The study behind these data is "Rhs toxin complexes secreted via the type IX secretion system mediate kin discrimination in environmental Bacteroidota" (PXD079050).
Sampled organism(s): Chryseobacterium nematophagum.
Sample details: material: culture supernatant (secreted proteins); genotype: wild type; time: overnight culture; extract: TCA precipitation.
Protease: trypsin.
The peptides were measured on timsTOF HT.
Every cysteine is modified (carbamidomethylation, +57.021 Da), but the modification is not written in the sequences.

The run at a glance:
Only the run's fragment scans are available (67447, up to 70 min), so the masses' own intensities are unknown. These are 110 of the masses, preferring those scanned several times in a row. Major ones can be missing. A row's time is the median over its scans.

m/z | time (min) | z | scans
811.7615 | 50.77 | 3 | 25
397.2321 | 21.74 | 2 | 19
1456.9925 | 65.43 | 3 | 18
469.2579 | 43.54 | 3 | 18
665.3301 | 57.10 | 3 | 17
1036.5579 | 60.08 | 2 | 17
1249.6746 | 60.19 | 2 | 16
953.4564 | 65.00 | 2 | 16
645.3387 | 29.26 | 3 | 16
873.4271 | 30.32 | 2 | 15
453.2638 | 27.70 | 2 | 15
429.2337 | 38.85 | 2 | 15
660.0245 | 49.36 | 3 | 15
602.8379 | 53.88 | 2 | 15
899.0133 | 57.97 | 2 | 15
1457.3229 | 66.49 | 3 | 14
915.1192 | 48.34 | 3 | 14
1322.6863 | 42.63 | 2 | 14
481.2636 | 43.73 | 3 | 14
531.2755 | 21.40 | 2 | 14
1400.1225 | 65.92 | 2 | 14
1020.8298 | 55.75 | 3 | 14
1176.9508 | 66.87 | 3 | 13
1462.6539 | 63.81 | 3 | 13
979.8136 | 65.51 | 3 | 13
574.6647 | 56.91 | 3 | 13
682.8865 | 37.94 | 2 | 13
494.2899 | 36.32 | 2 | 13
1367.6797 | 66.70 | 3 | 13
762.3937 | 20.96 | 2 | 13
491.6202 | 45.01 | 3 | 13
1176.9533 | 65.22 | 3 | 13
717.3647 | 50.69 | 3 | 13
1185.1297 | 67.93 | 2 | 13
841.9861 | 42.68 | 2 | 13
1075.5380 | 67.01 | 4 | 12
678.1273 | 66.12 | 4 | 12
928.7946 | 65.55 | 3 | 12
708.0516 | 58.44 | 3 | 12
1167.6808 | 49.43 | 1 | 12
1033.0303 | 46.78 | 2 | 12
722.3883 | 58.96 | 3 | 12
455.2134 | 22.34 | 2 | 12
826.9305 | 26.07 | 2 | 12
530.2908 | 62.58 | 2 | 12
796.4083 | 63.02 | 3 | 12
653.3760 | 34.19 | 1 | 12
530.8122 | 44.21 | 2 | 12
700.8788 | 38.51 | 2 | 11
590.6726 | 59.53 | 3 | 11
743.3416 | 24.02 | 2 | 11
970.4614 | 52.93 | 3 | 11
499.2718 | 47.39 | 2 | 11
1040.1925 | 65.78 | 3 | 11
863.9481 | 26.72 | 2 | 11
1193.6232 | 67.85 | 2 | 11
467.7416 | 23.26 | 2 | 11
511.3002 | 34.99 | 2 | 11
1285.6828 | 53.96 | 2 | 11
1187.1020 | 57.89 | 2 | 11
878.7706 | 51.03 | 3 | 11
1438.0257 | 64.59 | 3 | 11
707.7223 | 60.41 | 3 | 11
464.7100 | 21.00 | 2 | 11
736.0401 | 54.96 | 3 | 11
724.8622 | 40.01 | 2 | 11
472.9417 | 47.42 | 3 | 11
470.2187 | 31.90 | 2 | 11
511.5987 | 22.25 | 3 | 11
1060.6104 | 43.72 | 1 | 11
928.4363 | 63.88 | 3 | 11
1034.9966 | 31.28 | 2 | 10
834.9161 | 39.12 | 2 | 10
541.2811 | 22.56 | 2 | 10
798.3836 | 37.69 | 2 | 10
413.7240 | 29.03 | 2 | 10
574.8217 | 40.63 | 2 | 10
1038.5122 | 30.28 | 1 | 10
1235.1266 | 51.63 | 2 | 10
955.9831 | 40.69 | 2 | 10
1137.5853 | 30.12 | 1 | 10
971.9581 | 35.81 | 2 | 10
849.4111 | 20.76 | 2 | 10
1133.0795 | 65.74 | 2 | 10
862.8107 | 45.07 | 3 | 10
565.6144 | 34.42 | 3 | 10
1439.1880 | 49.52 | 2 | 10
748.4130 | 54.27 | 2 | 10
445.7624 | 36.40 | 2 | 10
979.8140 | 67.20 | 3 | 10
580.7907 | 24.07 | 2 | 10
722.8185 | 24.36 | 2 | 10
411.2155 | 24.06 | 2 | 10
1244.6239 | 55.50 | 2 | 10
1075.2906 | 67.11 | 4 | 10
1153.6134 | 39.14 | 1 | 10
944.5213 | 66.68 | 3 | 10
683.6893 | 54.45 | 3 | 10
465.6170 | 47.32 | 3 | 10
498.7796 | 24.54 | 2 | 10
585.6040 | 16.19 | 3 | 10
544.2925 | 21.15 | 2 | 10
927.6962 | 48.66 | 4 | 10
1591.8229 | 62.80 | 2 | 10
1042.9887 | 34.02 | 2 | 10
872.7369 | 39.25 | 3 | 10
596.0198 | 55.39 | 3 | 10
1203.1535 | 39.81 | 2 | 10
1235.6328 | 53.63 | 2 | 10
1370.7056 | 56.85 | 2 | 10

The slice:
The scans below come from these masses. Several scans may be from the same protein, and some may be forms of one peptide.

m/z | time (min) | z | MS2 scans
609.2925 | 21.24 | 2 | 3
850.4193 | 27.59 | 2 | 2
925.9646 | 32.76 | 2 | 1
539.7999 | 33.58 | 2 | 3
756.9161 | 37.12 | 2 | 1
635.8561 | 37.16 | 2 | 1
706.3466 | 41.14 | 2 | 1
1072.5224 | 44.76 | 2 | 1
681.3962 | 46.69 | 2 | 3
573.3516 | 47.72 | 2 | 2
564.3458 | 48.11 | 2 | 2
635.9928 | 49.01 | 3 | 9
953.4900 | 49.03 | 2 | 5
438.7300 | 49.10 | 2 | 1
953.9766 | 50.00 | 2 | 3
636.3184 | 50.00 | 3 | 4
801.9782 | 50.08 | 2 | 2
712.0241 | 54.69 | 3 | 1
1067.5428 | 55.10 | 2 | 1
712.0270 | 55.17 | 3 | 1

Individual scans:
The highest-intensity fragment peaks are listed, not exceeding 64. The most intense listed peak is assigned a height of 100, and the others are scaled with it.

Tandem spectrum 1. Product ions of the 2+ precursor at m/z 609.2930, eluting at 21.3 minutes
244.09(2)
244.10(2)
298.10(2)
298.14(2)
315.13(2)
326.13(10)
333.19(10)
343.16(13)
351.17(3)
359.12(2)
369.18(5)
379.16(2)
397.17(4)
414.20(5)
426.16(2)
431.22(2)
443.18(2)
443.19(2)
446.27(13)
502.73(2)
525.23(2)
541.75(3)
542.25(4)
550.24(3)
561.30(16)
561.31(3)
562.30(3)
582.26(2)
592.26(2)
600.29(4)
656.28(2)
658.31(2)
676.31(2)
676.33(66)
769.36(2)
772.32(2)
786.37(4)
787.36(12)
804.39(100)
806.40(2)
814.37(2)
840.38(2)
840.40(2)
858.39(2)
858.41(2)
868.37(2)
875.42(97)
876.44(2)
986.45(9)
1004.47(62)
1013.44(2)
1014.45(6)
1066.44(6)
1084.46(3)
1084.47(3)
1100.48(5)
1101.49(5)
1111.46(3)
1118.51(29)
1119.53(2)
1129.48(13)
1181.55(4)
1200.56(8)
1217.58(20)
Peak labels: {"y(7)": 804.39, "y(8)": 875.42, "y(6)": 676.33, "y(9)": 1004.47, "y(10)": 1118.51, "precursor": 1217.58, "y(5)": 561.30, "b(3)": 343.16, "y(4)": 446.27, "y(7)-NH3": 787.36, "b(3)-NH3": 326.13, "y(3)": 333.19, "y(9)-H2O": 986.45, "y(10)-NH3": 1101.49, "b(4)": 414.20, "y(7)-H2O": 786.37, "b(4)-NH3": 397.17, "precursor-H2O²⁺": 600.29, "int. NEA": 315.13, "y(8)-NH3": 858.39, "b(5)-NH3": 525.23, "int. NE": 244.09, "y(6)-H2O": 658.31, "y(9)²⁺": 502.73, "int. NEAQ": 443.19, "int. QDD": 359.12, "b(8)-NH3": 868.37}
Top candidate: VNEAQDDLSAR, probability 99%

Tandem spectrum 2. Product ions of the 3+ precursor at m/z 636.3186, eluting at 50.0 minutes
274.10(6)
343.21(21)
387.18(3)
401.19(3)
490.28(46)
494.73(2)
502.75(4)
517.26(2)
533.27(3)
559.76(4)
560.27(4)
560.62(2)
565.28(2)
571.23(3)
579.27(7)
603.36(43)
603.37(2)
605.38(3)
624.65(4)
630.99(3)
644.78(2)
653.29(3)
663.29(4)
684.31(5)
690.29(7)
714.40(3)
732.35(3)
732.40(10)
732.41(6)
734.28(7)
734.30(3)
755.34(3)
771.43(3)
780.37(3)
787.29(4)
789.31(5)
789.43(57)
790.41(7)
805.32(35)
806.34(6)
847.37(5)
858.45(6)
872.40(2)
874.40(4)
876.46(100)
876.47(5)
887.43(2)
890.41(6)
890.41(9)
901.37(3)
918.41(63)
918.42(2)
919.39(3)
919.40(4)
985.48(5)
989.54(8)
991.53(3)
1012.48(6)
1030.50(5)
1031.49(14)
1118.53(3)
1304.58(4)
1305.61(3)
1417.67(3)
Peak labels: {"y(8)": 876.46, "b(8)": 918.41, "y(7)": 789.43, "y(4)": 490.28, "y(5)": 603.36, "b(7)": 805.32, "y(3)": 343.21, "b(9)": 1031.49, "y(6)": 732.40, "a(8)": 890.41, "y(9)": 989.54, "b(6)": 690.29, "b(11)-H2O²⁺": 579.27, "int. SGE": 274.10, "y(8)-H2O": 858.45, "b(10)²⁺ 13C": 560.27, "b(12)": 1304.58, "b(10)²⁺": 559.76, "b(8)-NH3": 901.37, "b(13)": 1417.67, "b(10)": 1118.53, "y(6)-H2O": 714.40}
Top candidate: AYGHNFN(+0.98)LLSGEIFPAR, probability 90%; AYGHN(+0.98)FNLLSGEIFPAR, probability 10%

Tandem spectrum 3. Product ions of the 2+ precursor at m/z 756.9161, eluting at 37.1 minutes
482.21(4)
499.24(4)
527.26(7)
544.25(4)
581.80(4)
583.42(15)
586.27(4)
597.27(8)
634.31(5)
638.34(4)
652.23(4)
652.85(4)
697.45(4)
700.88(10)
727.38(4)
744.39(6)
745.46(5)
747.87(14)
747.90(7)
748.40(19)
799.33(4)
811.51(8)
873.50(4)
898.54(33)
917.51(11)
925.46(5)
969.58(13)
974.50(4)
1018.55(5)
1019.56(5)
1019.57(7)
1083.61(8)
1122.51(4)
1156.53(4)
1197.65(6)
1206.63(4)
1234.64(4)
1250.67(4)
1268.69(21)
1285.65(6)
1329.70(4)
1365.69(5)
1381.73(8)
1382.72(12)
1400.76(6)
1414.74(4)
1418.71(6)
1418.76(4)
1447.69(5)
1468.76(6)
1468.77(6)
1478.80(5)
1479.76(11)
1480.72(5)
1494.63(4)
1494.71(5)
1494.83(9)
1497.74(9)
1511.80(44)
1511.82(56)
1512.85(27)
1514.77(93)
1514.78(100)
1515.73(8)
Peak labels: {"y(8)": 898.54, "y(12)": 1268.69, "precursor-NH3²⁺": 748.40, "y(5)": 583.42, "y(9)": 969.58, "y(13)-NH3": 1382.72, "y(13)-H2O": 1381.73, "y(7)": 811.51, "y(10)": 1083.61, "precursor-H2O²⁺": 747.90, "y(11)": 1197.65, "y(12)-H2O": 1250.67, "b(5)": 544.25, "y(6)": 697.45, "b(8)-NH3": 799.33}
Top candidate: LMANNASNNPILLK, probability 99%

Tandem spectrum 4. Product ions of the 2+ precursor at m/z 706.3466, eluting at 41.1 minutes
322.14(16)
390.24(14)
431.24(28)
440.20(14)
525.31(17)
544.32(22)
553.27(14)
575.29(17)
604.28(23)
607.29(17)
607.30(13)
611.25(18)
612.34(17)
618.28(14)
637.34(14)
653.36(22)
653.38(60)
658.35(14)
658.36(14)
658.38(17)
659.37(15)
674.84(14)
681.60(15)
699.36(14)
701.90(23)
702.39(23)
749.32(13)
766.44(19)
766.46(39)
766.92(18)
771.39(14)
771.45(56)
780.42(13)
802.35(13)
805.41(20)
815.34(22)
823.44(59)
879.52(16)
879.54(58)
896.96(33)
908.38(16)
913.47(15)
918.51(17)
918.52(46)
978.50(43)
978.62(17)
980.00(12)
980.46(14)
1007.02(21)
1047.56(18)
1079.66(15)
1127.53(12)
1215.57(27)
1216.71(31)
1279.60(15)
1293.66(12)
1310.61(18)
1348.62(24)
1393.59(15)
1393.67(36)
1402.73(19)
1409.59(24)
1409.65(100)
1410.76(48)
Peak labels: {"y(8)": 771.45, "y(9)": 918.52, "y(5)": 431.24, "y(6)": 544.32, "y(10)": 1047.56, "y(7)": 658.36}
Top candidate: YSNEFLNIGAGAR, probability 90%

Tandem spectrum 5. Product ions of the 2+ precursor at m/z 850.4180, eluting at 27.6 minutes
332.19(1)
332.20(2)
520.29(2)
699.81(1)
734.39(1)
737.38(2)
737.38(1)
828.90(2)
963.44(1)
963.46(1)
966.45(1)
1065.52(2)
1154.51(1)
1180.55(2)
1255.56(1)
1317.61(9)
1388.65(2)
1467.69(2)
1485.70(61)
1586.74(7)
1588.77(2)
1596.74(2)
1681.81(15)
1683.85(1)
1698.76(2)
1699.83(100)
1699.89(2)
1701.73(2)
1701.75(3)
Peak labels: {"precursor": 1699.83, "y(13)": 1485.70, "y(11)": 1317.61, "y(14)": 1586.74, "b(5)": 520.29, "y(12)": 1388.65, "y(13)-H2O": 1467.69, "y(10)": 1180.55, "y(9)": 1065.52, "y(3)": 332.20, "b(9)": 963.46, "b(7)": 734.39, "b(11)": 1255.56, "y(6)": 737.38, "y(8)": 966.45}
Top candidate: ITPAHDVNDYEIGQK, probability 99%

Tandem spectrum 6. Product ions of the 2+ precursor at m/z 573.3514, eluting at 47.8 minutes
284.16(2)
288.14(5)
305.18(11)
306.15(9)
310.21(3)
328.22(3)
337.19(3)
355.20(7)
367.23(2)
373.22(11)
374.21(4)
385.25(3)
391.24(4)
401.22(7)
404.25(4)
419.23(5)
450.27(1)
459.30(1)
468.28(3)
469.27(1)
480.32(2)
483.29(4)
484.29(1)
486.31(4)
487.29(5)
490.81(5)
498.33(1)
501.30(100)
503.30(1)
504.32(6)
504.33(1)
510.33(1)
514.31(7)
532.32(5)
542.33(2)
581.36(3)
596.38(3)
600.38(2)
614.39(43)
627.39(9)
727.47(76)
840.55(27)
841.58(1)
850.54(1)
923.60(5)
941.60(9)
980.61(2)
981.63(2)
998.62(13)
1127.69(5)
Peak labels: {"y(5)": 501.30, "y(7)": 727.47, "y(6)": 614.39, "y(8)": 840.55, "y(10)": 998.62, "y(3)": 305.18, "b(3)": 306.15, "y(9)": 941.60, "b(6)-H2O": 627.39, "b(4)-H2O": 401.22, "int. PVSA": 355.20, "b(5)-H2O": 514.31, "a(5)": 504.32, "b(4)": 419.23, "b(3)-H2O": 288.14, "y(10)-H2O²⁺": 490.81, "b(5)": 532.32, "y(9)-H2O": 923.60, "y(5)-H2O": 483.29, "y(4)": 404.25, "y(6)-H2O": 596.38, "int. IPV": 310.21, "int. GTLL": 385.25, "y(10)-H2O": 980.61, "int. PVS": 284.16}
Top candidate: FGTLLIPVSAK, probability 99%

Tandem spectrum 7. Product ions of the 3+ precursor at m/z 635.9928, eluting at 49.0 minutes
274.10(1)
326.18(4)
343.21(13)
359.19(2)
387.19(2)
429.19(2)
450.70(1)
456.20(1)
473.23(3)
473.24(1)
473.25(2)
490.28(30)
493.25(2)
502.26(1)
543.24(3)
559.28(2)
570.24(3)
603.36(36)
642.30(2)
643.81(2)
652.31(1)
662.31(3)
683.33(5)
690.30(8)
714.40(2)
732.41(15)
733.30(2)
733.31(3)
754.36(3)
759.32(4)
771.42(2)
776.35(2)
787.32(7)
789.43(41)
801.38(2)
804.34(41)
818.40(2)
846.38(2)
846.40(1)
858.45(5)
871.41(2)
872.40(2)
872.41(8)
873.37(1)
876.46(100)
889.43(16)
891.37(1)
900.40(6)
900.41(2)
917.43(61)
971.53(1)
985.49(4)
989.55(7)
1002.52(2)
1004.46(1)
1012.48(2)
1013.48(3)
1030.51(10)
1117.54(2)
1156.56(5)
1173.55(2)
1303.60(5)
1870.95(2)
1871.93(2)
Compared with scan 2, this peptide measures about 0.98 Da lighter. Shared peaks include scan 2's b(6), y(3), y(4), y(5), y(6), y(7), y(8) and y(9). Shifted by that mass, divided by the ion's charge: that scan's b(7) to 804.34, b(8) to 917.43, b(9) to 1030.51, b(10) to 1117.54, b(10)²⁺ to 559.28.
Peak labels: {"y(8)": 876.46, "b(8)": 917.43, "y(7)": 789.43, "b(7)": 804.34, "y(5)": 603.36, "y(4)": 490.28, "a(8)": 889.43, "y(6)": 732.41, "y(3)": 343.21, "b(9)": 1030.51, "b(6)": 690.30, "y(9)": 989.55, "b(7)-NH3": 787.32, "b(8)-NH3": 900.40, "y(8)-H2O": 858.45, "b(12)": 1303.60, "b(11)-H2O": 1156.56, "y(3)-NH3": 326.18, "b(5)": 543.24, "b(9)-NH3": 1013.48, "a(6)": 662.31, "b(10)²⁺": 559.28, "b(4)": 429.19, "y(4)-NH3": 473.25, "a(9)": 1002.52, "y(6)-H2O": 714.40, "a(7)": 776.35, "int. LSGE": 387.19, "y(7)-H2O": 771.42, "b(10)": 1117.54, "b(12)²⁺": 652.31, "y(9)-H2O": 971.53, "int. GHNF": 456.20, "b(8)-NH3²⁺": 450.70}
Top candidate: AYGHNFNLLSGEIFPAR, probability 99%

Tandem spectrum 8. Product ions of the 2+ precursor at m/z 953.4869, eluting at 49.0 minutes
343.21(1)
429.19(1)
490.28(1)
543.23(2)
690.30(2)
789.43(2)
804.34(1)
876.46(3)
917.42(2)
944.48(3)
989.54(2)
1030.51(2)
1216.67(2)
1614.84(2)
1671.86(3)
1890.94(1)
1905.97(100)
Same neutral mass as scan 7, at another charge and at about the same time. Shared peaks include that scan's b(7), b(8), b(9), y(3), y(4), y(7), y(8) and y(9).
Peak labels: {"precursor": 1905.97, "y(15)": 1671.86, "y(8)": 876.46, "precursor-H2O²⁺": 944.48, "y(9)": 989.54, "y(14)": 1614.84, "b(5)": 543.23, "b(6)": 690.30, "y(7)": 789.43, "b(8)": 917.42, "b(9)": 1030.51, "y(11)": 1216.67, "y(4)": 490.28, "y(3)": 343.21, "b(7)": 804.34, "b(4)": 429.19}
Top candidate: AYGHNFNLLSGEIFPAR, probability 99%

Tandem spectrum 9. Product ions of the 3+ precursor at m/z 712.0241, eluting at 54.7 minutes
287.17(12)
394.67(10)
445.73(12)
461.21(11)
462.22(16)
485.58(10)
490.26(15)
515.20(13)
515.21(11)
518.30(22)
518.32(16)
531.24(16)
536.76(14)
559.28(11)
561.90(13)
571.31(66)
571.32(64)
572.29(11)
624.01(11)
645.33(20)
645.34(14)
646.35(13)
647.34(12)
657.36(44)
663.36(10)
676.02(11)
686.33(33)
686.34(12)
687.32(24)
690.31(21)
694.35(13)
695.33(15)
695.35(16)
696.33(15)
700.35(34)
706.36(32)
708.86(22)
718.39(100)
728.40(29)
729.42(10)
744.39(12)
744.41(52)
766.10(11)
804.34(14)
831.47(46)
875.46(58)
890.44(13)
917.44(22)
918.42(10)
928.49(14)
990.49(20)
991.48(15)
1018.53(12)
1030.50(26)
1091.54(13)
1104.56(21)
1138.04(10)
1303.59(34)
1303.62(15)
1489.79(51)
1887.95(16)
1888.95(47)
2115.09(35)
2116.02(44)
Against scan 8, this peptide measures about 228.09 Da heavier. Recurring here: that scan's b(6), b(7), b(8) and b(9). Moved by the same mass: scan 8's y(8) to 1104.56 (y(10) here).
Peak labels: {"y(6)": 718.39, "y(5)": 571.32, "y(7)": 831.47, "y(12)-NH3²⁺": 657.36, "precursor-NH3³⁺": 706.36, "b(9)": 1030.50, "b(13)²⁺": 708.86, "b(8)": 917.44, "y(10)": 1104.56, "b(6)": 690.31, "b(17)": 1887.95, "b(12)": 1303.62, "b(7)": 804.34, "b(10)²⁺": 559.28}
Top candidate: AYGHNFNLLSGEIFPARLD, probability 99%

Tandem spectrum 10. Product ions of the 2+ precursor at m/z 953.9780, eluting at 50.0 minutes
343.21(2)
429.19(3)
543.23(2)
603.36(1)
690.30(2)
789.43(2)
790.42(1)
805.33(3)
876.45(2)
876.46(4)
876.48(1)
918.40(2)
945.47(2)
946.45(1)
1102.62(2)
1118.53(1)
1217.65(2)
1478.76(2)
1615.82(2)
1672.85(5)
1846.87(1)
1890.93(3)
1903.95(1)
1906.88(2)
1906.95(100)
The same neutral mass as scan 2, at another charge and at about the same time. The peaks in common include scan 2's b(6), b(7), b(8), b(10), y(3), y(5), y(7) and y(8).
Peak labels: {"precursor": 1906.95, "y(15)": 1672.85, "y(8)": 876.46, "b(7)": 805.33, "b(4)": 429.19, "y(14)": 1615.82, "y(7)": 789.43, "b(5)": 543.23, "b(8)": 918.40, "precursor-NH3²⁺": 945.47, "y(10)": 1102.62, "b(6)": 690.30, "y(13)": 1478.76, "y(3)": 343.21, "y(11)": 1217.65, "y(5)": 603.36, "b(10)": 1118.53}
Top candidate: AYGHNFN(+0.98)LLSGEIFPAR, probability 99%

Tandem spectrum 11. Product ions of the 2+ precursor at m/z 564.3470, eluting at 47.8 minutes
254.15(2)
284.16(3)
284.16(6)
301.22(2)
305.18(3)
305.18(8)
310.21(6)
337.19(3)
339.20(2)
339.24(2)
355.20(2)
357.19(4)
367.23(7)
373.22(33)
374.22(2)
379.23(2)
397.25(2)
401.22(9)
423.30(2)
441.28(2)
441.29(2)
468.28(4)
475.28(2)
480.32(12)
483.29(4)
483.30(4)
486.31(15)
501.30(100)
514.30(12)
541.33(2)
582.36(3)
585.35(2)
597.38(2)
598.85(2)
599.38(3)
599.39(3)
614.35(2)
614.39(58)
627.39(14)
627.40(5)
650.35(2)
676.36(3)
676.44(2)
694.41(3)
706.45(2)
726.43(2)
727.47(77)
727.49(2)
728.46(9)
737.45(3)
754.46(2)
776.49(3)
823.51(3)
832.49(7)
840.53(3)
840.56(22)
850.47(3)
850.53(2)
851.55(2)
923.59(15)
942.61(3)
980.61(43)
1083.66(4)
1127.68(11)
Relative to scan 6, this peptide measures about 18.01 Da lighter. Shared peaks include that scan's y(3), y(5), y(6), y(7) and y(8). Moved by the same mass: that scan's b(4) to 401.22, b(5) to 514.30, y(9) to 923.59, y(10) to 980.61.
Peak labels: {"y(5)": 501.30, "y(7)": 727.47, "y(6)": 614.39, "y(10)": 980.61, "a(4)": 373.22, "y(8)": 840.56, "a(5)": 486.31, "y(9)": 923.59, "b(6)": 627.39, "b(5)": 514.30, "precursor": 1127.68, "b(4)": 401.22, "y(3)": 305.18, "int. GT(-18.01)LL": 367.23, "int. PVS": 284.16, "int. T(-18.01)LL": 310.21, "y(5)-H2O": 483.29, "a(6)": 599.39, "b(8)": 823.51, "int. T(-18.01)LLI": 423.30}
Top candidate: FGT(-18.01)LLIPVSAK, probability 90%

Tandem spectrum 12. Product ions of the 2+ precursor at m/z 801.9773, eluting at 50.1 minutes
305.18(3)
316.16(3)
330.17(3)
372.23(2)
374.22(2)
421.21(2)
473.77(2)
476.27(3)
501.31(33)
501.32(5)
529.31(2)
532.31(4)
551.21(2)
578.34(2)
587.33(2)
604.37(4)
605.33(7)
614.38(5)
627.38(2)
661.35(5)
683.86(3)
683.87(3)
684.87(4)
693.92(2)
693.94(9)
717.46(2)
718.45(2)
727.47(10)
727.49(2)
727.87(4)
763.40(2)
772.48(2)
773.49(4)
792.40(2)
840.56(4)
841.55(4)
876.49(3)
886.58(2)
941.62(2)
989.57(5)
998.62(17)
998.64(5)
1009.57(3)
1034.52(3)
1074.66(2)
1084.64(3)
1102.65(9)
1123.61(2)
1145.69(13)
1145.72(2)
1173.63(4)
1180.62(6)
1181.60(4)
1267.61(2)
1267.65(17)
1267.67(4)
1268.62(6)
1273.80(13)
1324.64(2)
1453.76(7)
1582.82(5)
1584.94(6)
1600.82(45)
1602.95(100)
Against scan 6, the neutral mass is about 457.25 Da heavier. Recurring here: scan 6's y(3), y(5), y(6), y(7), y(8), y(9) and y(10). Moved by the same mass: that scan's b(3) to 763.40 (b(7) here), b(4) to 876.49 (b(8) here), b(5) to 989.57 (b(9) here).
Peak labels: {"precursor": 1602.95, "y(5)": 501.31, "y(10)": 998.62, "y(12)": 1273.80, "y(11)": 1145.69, "y(7)": 727.47, "b(10)": 1102.65, "y(13)²⁺": 693.94, "b(5)": 605.33, "b(9)": 989.57, "y(6)": 614.38, "y(8)": 840.56, "b(8)": 876.49, "b(10)-H2O": 1084.64, "y(3)": 305.18, "b(3)": 330.17, "b(7)": 763.40, "a(10)": 1074.66, "y(9)": 941.62}
Top candidate: SELKFGTLLIPVSAK, probability 99%

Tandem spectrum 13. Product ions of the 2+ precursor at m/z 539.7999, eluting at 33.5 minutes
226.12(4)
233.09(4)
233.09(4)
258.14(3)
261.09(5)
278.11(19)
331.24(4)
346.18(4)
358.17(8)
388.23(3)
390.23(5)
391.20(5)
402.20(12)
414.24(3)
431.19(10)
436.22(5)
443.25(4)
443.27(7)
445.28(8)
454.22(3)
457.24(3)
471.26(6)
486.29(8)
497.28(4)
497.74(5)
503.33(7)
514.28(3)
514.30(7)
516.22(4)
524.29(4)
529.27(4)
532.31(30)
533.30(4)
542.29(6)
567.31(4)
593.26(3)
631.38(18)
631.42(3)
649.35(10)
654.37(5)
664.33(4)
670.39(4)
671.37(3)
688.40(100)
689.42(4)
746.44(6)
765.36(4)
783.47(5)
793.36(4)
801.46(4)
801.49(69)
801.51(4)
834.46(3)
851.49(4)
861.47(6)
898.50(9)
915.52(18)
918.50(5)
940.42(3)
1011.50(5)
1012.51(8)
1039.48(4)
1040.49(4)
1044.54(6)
Peak labels: {"y(7)": 688.40, "y(8)": 801.49, "y(5)": 532.31, "b(2)": 278.11, "y(9)": 915.52, "y(6)": 631.38, "b(4)-NH3": 431.19, "y(9)-NH3": 898.50, "int. GVSN": 358.17, "y(4)": 445.28, "y(5)-H2O": 514.30, "b(2)-NH3": 261.09, "y(8)-H2O": 783.47, "b(3)": 391.20, "y(7)-H2O": 670.39, "b(5)-H2O": 529.27, "y(3)": 331.24, "int. VSNL": 414.24, "y(7)-NH3": 671.37, "y(5)-NH3²⁺": 258.14}
Top candidate: YNLGVSNLAK, probability 99%

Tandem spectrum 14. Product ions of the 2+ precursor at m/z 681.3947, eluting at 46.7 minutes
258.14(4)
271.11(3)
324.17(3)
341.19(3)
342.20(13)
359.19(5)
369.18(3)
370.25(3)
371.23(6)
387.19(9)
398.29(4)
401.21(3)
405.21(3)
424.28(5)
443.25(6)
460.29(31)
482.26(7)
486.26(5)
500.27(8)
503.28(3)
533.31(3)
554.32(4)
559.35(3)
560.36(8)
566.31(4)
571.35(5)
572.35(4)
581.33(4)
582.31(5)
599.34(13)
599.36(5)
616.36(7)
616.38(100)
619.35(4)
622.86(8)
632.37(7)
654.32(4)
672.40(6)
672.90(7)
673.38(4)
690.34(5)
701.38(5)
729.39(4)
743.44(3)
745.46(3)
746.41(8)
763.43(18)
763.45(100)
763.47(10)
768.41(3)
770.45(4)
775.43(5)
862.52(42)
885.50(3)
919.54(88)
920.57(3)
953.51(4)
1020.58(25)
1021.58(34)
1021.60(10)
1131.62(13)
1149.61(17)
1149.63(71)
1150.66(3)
Peak labels: {"y(7)": 763.45, "y(6)": 616.38, "y(9)": 919.54, "y(11)": 1149.63, "y(8)": 862.52, "y(4)": 460.29, "y(10)": 1020.58, "b(6)": 599.34, "b(3)": 342.20, "y(11)-H2O": 1131.62, "int. ETGV": 387.19, "b(5)": 500.27, "b(7)": 746.41, "y(12)-H2O²⁺": 622.86, "b(5)-H2O": 482.26, "b(4)": 443.25, "y(6)-NH3": 599.36, "int. TGV": 258.14, "y(11)-H2O²⁺": 566.31, "b(6)-H2O": 581.33, "y(5)": 559.35, "int. TGVF": 405.21}
Top candidate: VLETGVFGVSVVR, probability 99%

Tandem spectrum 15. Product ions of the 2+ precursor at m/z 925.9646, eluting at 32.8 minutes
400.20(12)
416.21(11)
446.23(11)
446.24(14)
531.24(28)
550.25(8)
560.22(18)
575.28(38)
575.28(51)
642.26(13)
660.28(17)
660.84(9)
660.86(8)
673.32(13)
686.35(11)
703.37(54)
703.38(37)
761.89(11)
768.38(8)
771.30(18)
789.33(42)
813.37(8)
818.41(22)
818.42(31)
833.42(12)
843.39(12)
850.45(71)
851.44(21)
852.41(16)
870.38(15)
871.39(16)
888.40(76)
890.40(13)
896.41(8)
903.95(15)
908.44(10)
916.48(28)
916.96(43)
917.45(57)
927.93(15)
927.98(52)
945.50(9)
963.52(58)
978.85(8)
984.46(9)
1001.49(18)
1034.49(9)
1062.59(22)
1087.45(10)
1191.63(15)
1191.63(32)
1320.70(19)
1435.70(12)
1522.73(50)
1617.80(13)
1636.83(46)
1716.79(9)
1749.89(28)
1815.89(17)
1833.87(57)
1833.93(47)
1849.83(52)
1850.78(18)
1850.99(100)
Peak labels: {"b(8)": 888.40, "y(7)": 850.45, "y(8)": 963.52, "precursor-NH3²⁺": 917.45, "y(6)": 703.37, "y(13)": 1522.73, "precursor-H2O²⁺": 916.96, "b(7)": 789.33, "y(5)": 575.28, "y(10)": 1191.63, "y(15)": 1749.89, "b(5)": 531.24, "y(14)²⁺": 818.41, "y(9)": 1062.59, "y(11)": 1320.70, "b(7)-H2O": 771.30, "b(9)": 1001.49, "b(6)": 660.28, "b(8)-NH3": 871.39, "b(8)-H2O": 870.38, "y(4)": 446.24, "y(14)-H2O": 1617.80, "b(6)-H2O": 642.26, "y(7)-NH3": 833.42, "y(12)": 1435.70, "b(4)": 416.21, "y(6)-NH3": 686.35, "y(11)²⁺": 660.84, "y(8)-H2O": 945.50, "b(9)-NH3": 984.46}
Top candidate: TNISDEEVIFKEQNGK, probability 99%

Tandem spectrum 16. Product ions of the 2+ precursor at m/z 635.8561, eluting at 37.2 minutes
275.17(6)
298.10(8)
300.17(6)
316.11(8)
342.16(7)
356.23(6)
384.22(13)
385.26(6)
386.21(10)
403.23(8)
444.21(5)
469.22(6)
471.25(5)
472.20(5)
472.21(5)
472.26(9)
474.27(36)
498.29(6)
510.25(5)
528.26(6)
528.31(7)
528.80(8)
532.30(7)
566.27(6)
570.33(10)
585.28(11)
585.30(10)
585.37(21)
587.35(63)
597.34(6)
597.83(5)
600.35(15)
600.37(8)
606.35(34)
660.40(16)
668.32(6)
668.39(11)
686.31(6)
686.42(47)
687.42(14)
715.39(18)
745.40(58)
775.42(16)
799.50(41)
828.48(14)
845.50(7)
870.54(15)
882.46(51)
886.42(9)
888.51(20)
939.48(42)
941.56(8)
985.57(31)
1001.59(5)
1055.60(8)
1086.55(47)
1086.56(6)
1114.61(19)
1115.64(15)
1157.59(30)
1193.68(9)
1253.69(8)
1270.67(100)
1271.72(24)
Peak labels: {"y(5)": 587.35, "y(6)": 686.42, "y(7)": 799.50, "y(4)": 474.27, "y(9)": 985.57, "y(10)": 1114.61, "y(8)": 870.54, "b(6)": 585.28, "y(5)-NH3": 570.33, "y(3)-NH3": 386.21, "int. EDA": 316.11, "y(3)": 403.23, "y(2)": 275.17, "a(5)": 444.21, "b(5)": 472.20}
Top candidate: GVEDALVIAQQK, probability 99%

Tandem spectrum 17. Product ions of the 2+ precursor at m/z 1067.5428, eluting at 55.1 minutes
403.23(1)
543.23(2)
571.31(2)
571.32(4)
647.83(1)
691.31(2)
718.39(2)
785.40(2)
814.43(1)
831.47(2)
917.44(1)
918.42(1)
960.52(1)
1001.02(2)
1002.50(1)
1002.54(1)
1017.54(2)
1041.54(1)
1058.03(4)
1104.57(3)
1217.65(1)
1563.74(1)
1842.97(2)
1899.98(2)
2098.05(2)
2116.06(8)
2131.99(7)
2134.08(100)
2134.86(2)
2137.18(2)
Same neutral mass as scan 9, in a different charge state and at about the same time. Shared peaks include that scan's b(8), y(5), y(6), y(7) and y(10).
Peak labels: {"precursor": 2134.08, "y(5)": 571.32, "y(10)": 1104.57, "y(16)": 1842.97, "y(9)": 1017.54, "y(6)": 718.39, "b(18)²⁺": 1001.02, "b(5)": 543.23, "y(7)": 831.47, "y(17)": 1899.98, "y(8)": 960.52, "y(11)": 1217.65, "b(14)": 1563.74, "y(7)-NH3": 814.43, "b(8)": 917.44, "y(3)": 403.23}
Top candidate: AYGHNFNLLSGEIFPARLD, probability 99%

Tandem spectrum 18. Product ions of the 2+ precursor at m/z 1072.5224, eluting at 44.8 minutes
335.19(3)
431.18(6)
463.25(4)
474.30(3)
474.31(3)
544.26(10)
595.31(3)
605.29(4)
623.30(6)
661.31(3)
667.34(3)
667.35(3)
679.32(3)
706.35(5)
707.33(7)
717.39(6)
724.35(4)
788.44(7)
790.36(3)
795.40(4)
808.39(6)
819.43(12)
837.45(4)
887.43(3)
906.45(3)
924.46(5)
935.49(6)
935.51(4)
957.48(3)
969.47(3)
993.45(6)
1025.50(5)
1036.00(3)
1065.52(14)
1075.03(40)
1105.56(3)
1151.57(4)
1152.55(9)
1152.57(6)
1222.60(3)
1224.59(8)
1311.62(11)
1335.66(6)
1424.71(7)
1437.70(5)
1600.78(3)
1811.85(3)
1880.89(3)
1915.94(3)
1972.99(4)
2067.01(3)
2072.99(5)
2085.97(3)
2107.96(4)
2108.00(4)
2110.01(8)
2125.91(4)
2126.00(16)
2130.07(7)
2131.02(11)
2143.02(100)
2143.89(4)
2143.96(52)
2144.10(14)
Peak labels: {"b(5)": 544.26, "y(7)": 788.44, "b(6)": 707.33, "y(8)": 935.49, "b(4)": 431.18, "b(9)": 993.45, "b(7)": 808.39, "y(6)": 717.39, "y(13)": 1437.70, "y(10)": 1151.57, "y(4)": 474.30, "y(17)²⁺": 957.48, "y(14)": 1600.78, "y(11)": 1222.60, "b(7)-H2O": 790.36}
Top candidate: ETAEIYTNASEFANESVIR, probability 98%

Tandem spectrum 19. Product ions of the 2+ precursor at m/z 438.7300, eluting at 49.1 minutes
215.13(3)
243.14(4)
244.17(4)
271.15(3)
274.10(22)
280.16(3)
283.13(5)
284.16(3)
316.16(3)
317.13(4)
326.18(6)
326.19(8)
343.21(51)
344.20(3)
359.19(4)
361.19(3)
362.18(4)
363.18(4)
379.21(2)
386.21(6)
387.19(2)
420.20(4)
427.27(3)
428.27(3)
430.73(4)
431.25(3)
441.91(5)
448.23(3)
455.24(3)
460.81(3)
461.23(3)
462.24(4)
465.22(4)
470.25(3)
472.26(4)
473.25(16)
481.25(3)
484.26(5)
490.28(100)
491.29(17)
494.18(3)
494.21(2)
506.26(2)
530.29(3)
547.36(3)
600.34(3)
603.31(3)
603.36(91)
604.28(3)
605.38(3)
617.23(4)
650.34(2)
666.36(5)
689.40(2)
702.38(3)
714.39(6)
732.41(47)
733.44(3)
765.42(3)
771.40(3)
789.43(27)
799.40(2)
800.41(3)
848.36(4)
Relative to scan 7, this peptide measures about 1029.51 Da lighter. The peaks in common include scan 7's y(3), y(4), y(5), y(6) and y(7).
Peak labels: {"y(4)": 490.28, "y(5)": 603.36, "y(3)": 343.21, "y(6)": 732.41, "y(7)": 789.43, "b(3)": 274.10, "y(4)-NH3": 473.25, "y(6)-H2O": 714.39, "y(3)-NH3": 326.18, "y(7)-H2O²⁺": 386.21, "y(4)-H2O": 472.26, "a(4)": 359.19, "y(7)-H2O": 771.40, "b(4)": 387.19}
Top candidate: SGEIFPAR, probability 99%

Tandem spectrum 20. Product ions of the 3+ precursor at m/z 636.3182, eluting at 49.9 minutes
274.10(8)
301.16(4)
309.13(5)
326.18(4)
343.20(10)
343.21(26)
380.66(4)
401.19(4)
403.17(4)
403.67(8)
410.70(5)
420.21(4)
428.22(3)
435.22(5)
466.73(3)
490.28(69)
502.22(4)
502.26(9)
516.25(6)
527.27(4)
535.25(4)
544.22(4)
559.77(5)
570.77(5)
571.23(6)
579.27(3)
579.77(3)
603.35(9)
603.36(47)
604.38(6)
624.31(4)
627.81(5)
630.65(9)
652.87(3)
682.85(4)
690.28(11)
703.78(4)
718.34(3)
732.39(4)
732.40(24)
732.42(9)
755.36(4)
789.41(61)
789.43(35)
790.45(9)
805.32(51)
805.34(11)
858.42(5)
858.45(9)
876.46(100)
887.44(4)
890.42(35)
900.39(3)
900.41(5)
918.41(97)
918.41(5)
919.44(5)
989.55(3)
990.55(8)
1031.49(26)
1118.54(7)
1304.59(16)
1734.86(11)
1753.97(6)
Same precursor as scan 2 and at about the same time. A modification may sit on another residue here, which would move the fragments between the two sites. Recurring here: that scan's b(12), y(3), y(4), y(5), y(6), y(7), y(8) and y(9).
Peak labels: {"y(8)": 876.46, "b(8)": 918.41, "y(4)": 490.28, "b(7)": 805.32, "y(5)": 603.36, "a(8)": 890.42, "y(7)": 789.43, "b(9)": 1031.49, "y(3)": 343.21, "y(6)": 732.40, "b(12)": 1304.59, "precursor-NH3³⁺": 630.65, "y(8)-H2O": 858.45, "int. SGE": 274.10, "b(9)²⁺": 516.25, "b(10)²⁺": 559.77, "b(5)": 544.22, "b(7)²⁺": 403.17, "y(9)": 989.55, "b(11)-NH3²⁺": 579.77, "b(8)-H2O": 900.39, "b(11)-H2O²⁺": 579.27}
Top candidate: AYGHN(+0.98)FNLLSGEIFPAR, probability 80%; AYGHNFN(+0.98)LLSGEIFPAR, probability 15%

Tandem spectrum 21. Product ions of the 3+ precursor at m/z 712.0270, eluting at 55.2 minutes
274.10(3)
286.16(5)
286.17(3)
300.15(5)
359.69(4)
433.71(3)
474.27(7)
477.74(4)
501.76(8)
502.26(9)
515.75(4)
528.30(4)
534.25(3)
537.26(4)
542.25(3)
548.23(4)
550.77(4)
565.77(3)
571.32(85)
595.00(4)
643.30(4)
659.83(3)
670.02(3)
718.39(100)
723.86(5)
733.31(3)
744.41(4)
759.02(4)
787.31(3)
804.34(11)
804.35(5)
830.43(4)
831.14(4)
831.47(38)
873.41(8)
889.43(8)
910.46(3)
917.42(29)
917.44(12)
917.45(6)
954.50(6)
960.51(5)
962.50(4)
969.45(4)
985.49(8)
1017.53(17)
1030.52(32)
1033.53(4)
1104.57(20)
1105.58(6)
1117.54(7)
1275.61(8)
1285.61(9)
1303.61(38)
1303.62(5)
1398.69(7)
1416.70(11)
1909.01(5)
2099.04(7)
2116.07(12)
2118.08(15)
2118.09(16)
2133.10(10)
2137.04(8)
Same precursor as scan 9 and at about the same time. Shared peaks include scan 9's b(7), b(8), b(9), b(12), y(5), y(6), y(7) and y(10).
Peak labels: {"y(6)": 718.39, "y(5)": 571.32, "y(7)": 831.47, "b(12)": 1303.61, "b(9)": 1030.52, "b(8)": 917.42, "y(10)": 1104.57, "y(9)": 1017.53, "b(7)": 804.34, "b(13)": 1416.70, "b(12)-H2O": 1285.61, "a(8)": 889.43, "a(12)": 1275.61, "b(13)-H2O": 1398.69, "y(4)": 474.27, "b(10)": 1117.54, "y(8)": 960.51, "y(5)²⁺": 286.16, "int. GEI": 300.15, "b(10)-NH3²⁺": 550.77, "y(6)²⁺": 359.69, "b(12)-H2O²⁺": 643.30, "int. SGE": 274.10, "b(7)-NH3": 787.31}
Top candidate: AYGHNFNLLSGEIFPARLD, probability 99%

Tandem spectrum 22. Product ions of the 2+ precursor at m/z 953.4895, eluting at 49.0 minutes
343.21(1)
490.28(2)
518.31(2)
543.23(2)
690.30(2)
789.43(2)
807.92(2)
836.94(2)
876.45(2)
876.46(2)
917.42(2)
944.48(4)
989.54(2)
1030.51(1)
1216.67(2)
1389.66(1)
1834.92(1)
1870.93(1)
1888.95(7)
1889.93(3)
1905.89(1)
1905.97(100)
Same precursor as scan 8 and at about the same time. Shared peaks include that scan's b(8), b(9), y(3), y(4), y(7), y(8), y(9) and y(11).
Peak labels: {"precursor": 1905.97, "precursor-H2O²⁺": 944.48, "y(4)": 490.28, "b(8)": 917.42, "b(6)": 690.30, "y(7)": 789.43, "y(11)": 1216.67, "b(5)": 543.23, "y(9)": 989.54, "y(14)²⁺": 807.92, "y(8)": 876.46, "b(9)": 1030.51, "y(3)": 343.21, "y(16)": 1834.92}
Top candidate: AYGHNFNLLSGEIFPAR, probability 99%

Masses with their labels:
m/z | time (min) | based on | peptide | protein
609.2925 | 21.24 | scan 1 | VNEAQDDLSAR | PorT family protein (A0A3M7L8J1)
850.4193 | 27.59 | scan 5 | ITPAHDVNDYEIGQK | valS
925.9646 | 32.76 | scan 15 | TNISDEEVIFKEQNGK | valS
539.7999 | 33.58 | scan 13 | YNLGVSNLAK | PorT family protein (A0A3M7L8J1)
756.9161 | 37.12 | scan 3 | LMANNASNNPILLK | prolyl oligopeptidase (A0A3M7LAU3)
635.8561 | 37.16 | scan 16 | GVEDALVIAQQK | valS
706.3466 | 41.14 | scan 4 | YSNEFLNIGAGAR | PorV/PorQ family protein (A0A3M7LFF3)
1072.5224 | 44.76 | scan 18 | ETAEIYTNASEFANESVIR | valS
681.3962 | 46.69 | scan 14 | VLETGVFGVSVVR | PorV/PorQ family protein (A0A3M7LFF3)
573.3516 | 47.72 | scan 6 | FGTLLIPVSAK | PorT family protein (A0A3M7L8J1)
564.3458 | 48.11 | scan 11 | FGT(-18.01)LLIPVSAK | PorT family protein (A0A3M7L8J1)
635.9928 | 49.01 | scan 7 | AYGHNFNLLSGEIFPAR | Fibrobacter succinogenes major paralogous domain-containing protein (A0A3M7LB12)
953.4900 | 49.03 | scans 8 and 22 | AYGHNFNLLSGEIFPAR | Fibrobacter succinogenes major paralogous domain-containing protein (A0A3M7LB12)
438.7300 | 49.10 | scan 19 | SGEIFPAR | Fibrobacter succinogenes major paralogous domain-containing protein (A0A3M7LB12)
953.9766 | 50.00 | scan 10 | AYGHNFN(+0.98)LLSGEIFPAR | Fibrobacter succinogenes major paralogous domain-containing protein (A0A3M7LB12)
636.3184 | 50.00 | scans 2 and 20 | AYGHNFN(+0.98)LLSGEIFPAR (site uncertain) | Fibrobacter succinogenes major paralogous domain-containing protein (A0A3M7LB12)
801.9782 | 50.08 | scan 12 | SELKFGTLLIPVSAK | PorT family protein (A0A3M7L8J1)
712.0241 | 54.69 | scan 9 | AYGHNFNLLSGEIFPARLD | Fibrobacter succinogenes major paralogous domain-containing protein (A0A3M7LB12)
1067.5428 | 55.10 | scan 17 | AYGHNFNLLSGEIFPARLD | Fibrobacter succinogenes major paralogous domain-containing protein (A0A3M7LB12)
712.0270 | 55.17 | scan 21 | AYGHNFNLLSGEIFPARLD | Fibrobacter succinogenes major paralogous domain-containing protein (A0A3M7LB12)

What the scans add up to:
- Scans 1, 6, 11, 12 and 13: 4 peptides of PorT family protein (D1632_11950, A0A3M7L8J1). These scans cover residues 37-47, 99-113 and 188-197 of its 219 residues.
- Scans 2, 7, 8, 9, 10, 17, 19, 20, 21 and 22: 3 peptides of Fibrobacter succinogenes major paralogous domain-containing protein (D1632_06130, A0A3M7LB12). These scans cover residues 601-619 of its 632 residues.
- Scans 4 and 14: 2 peptides of PorV/PorQ family protein (D1631_04900, A0A3M7LFF3). These scans cover residues 25-37 and 93-105 of its 360 residues.
- Scans 5, 15, 16 and 18: 4 peptides of Valine--tRNA ligase (valS, A0A3M7L923). These scans cover residues 181-196, 272-286, 705-716 and 752-770 of its 871 residues.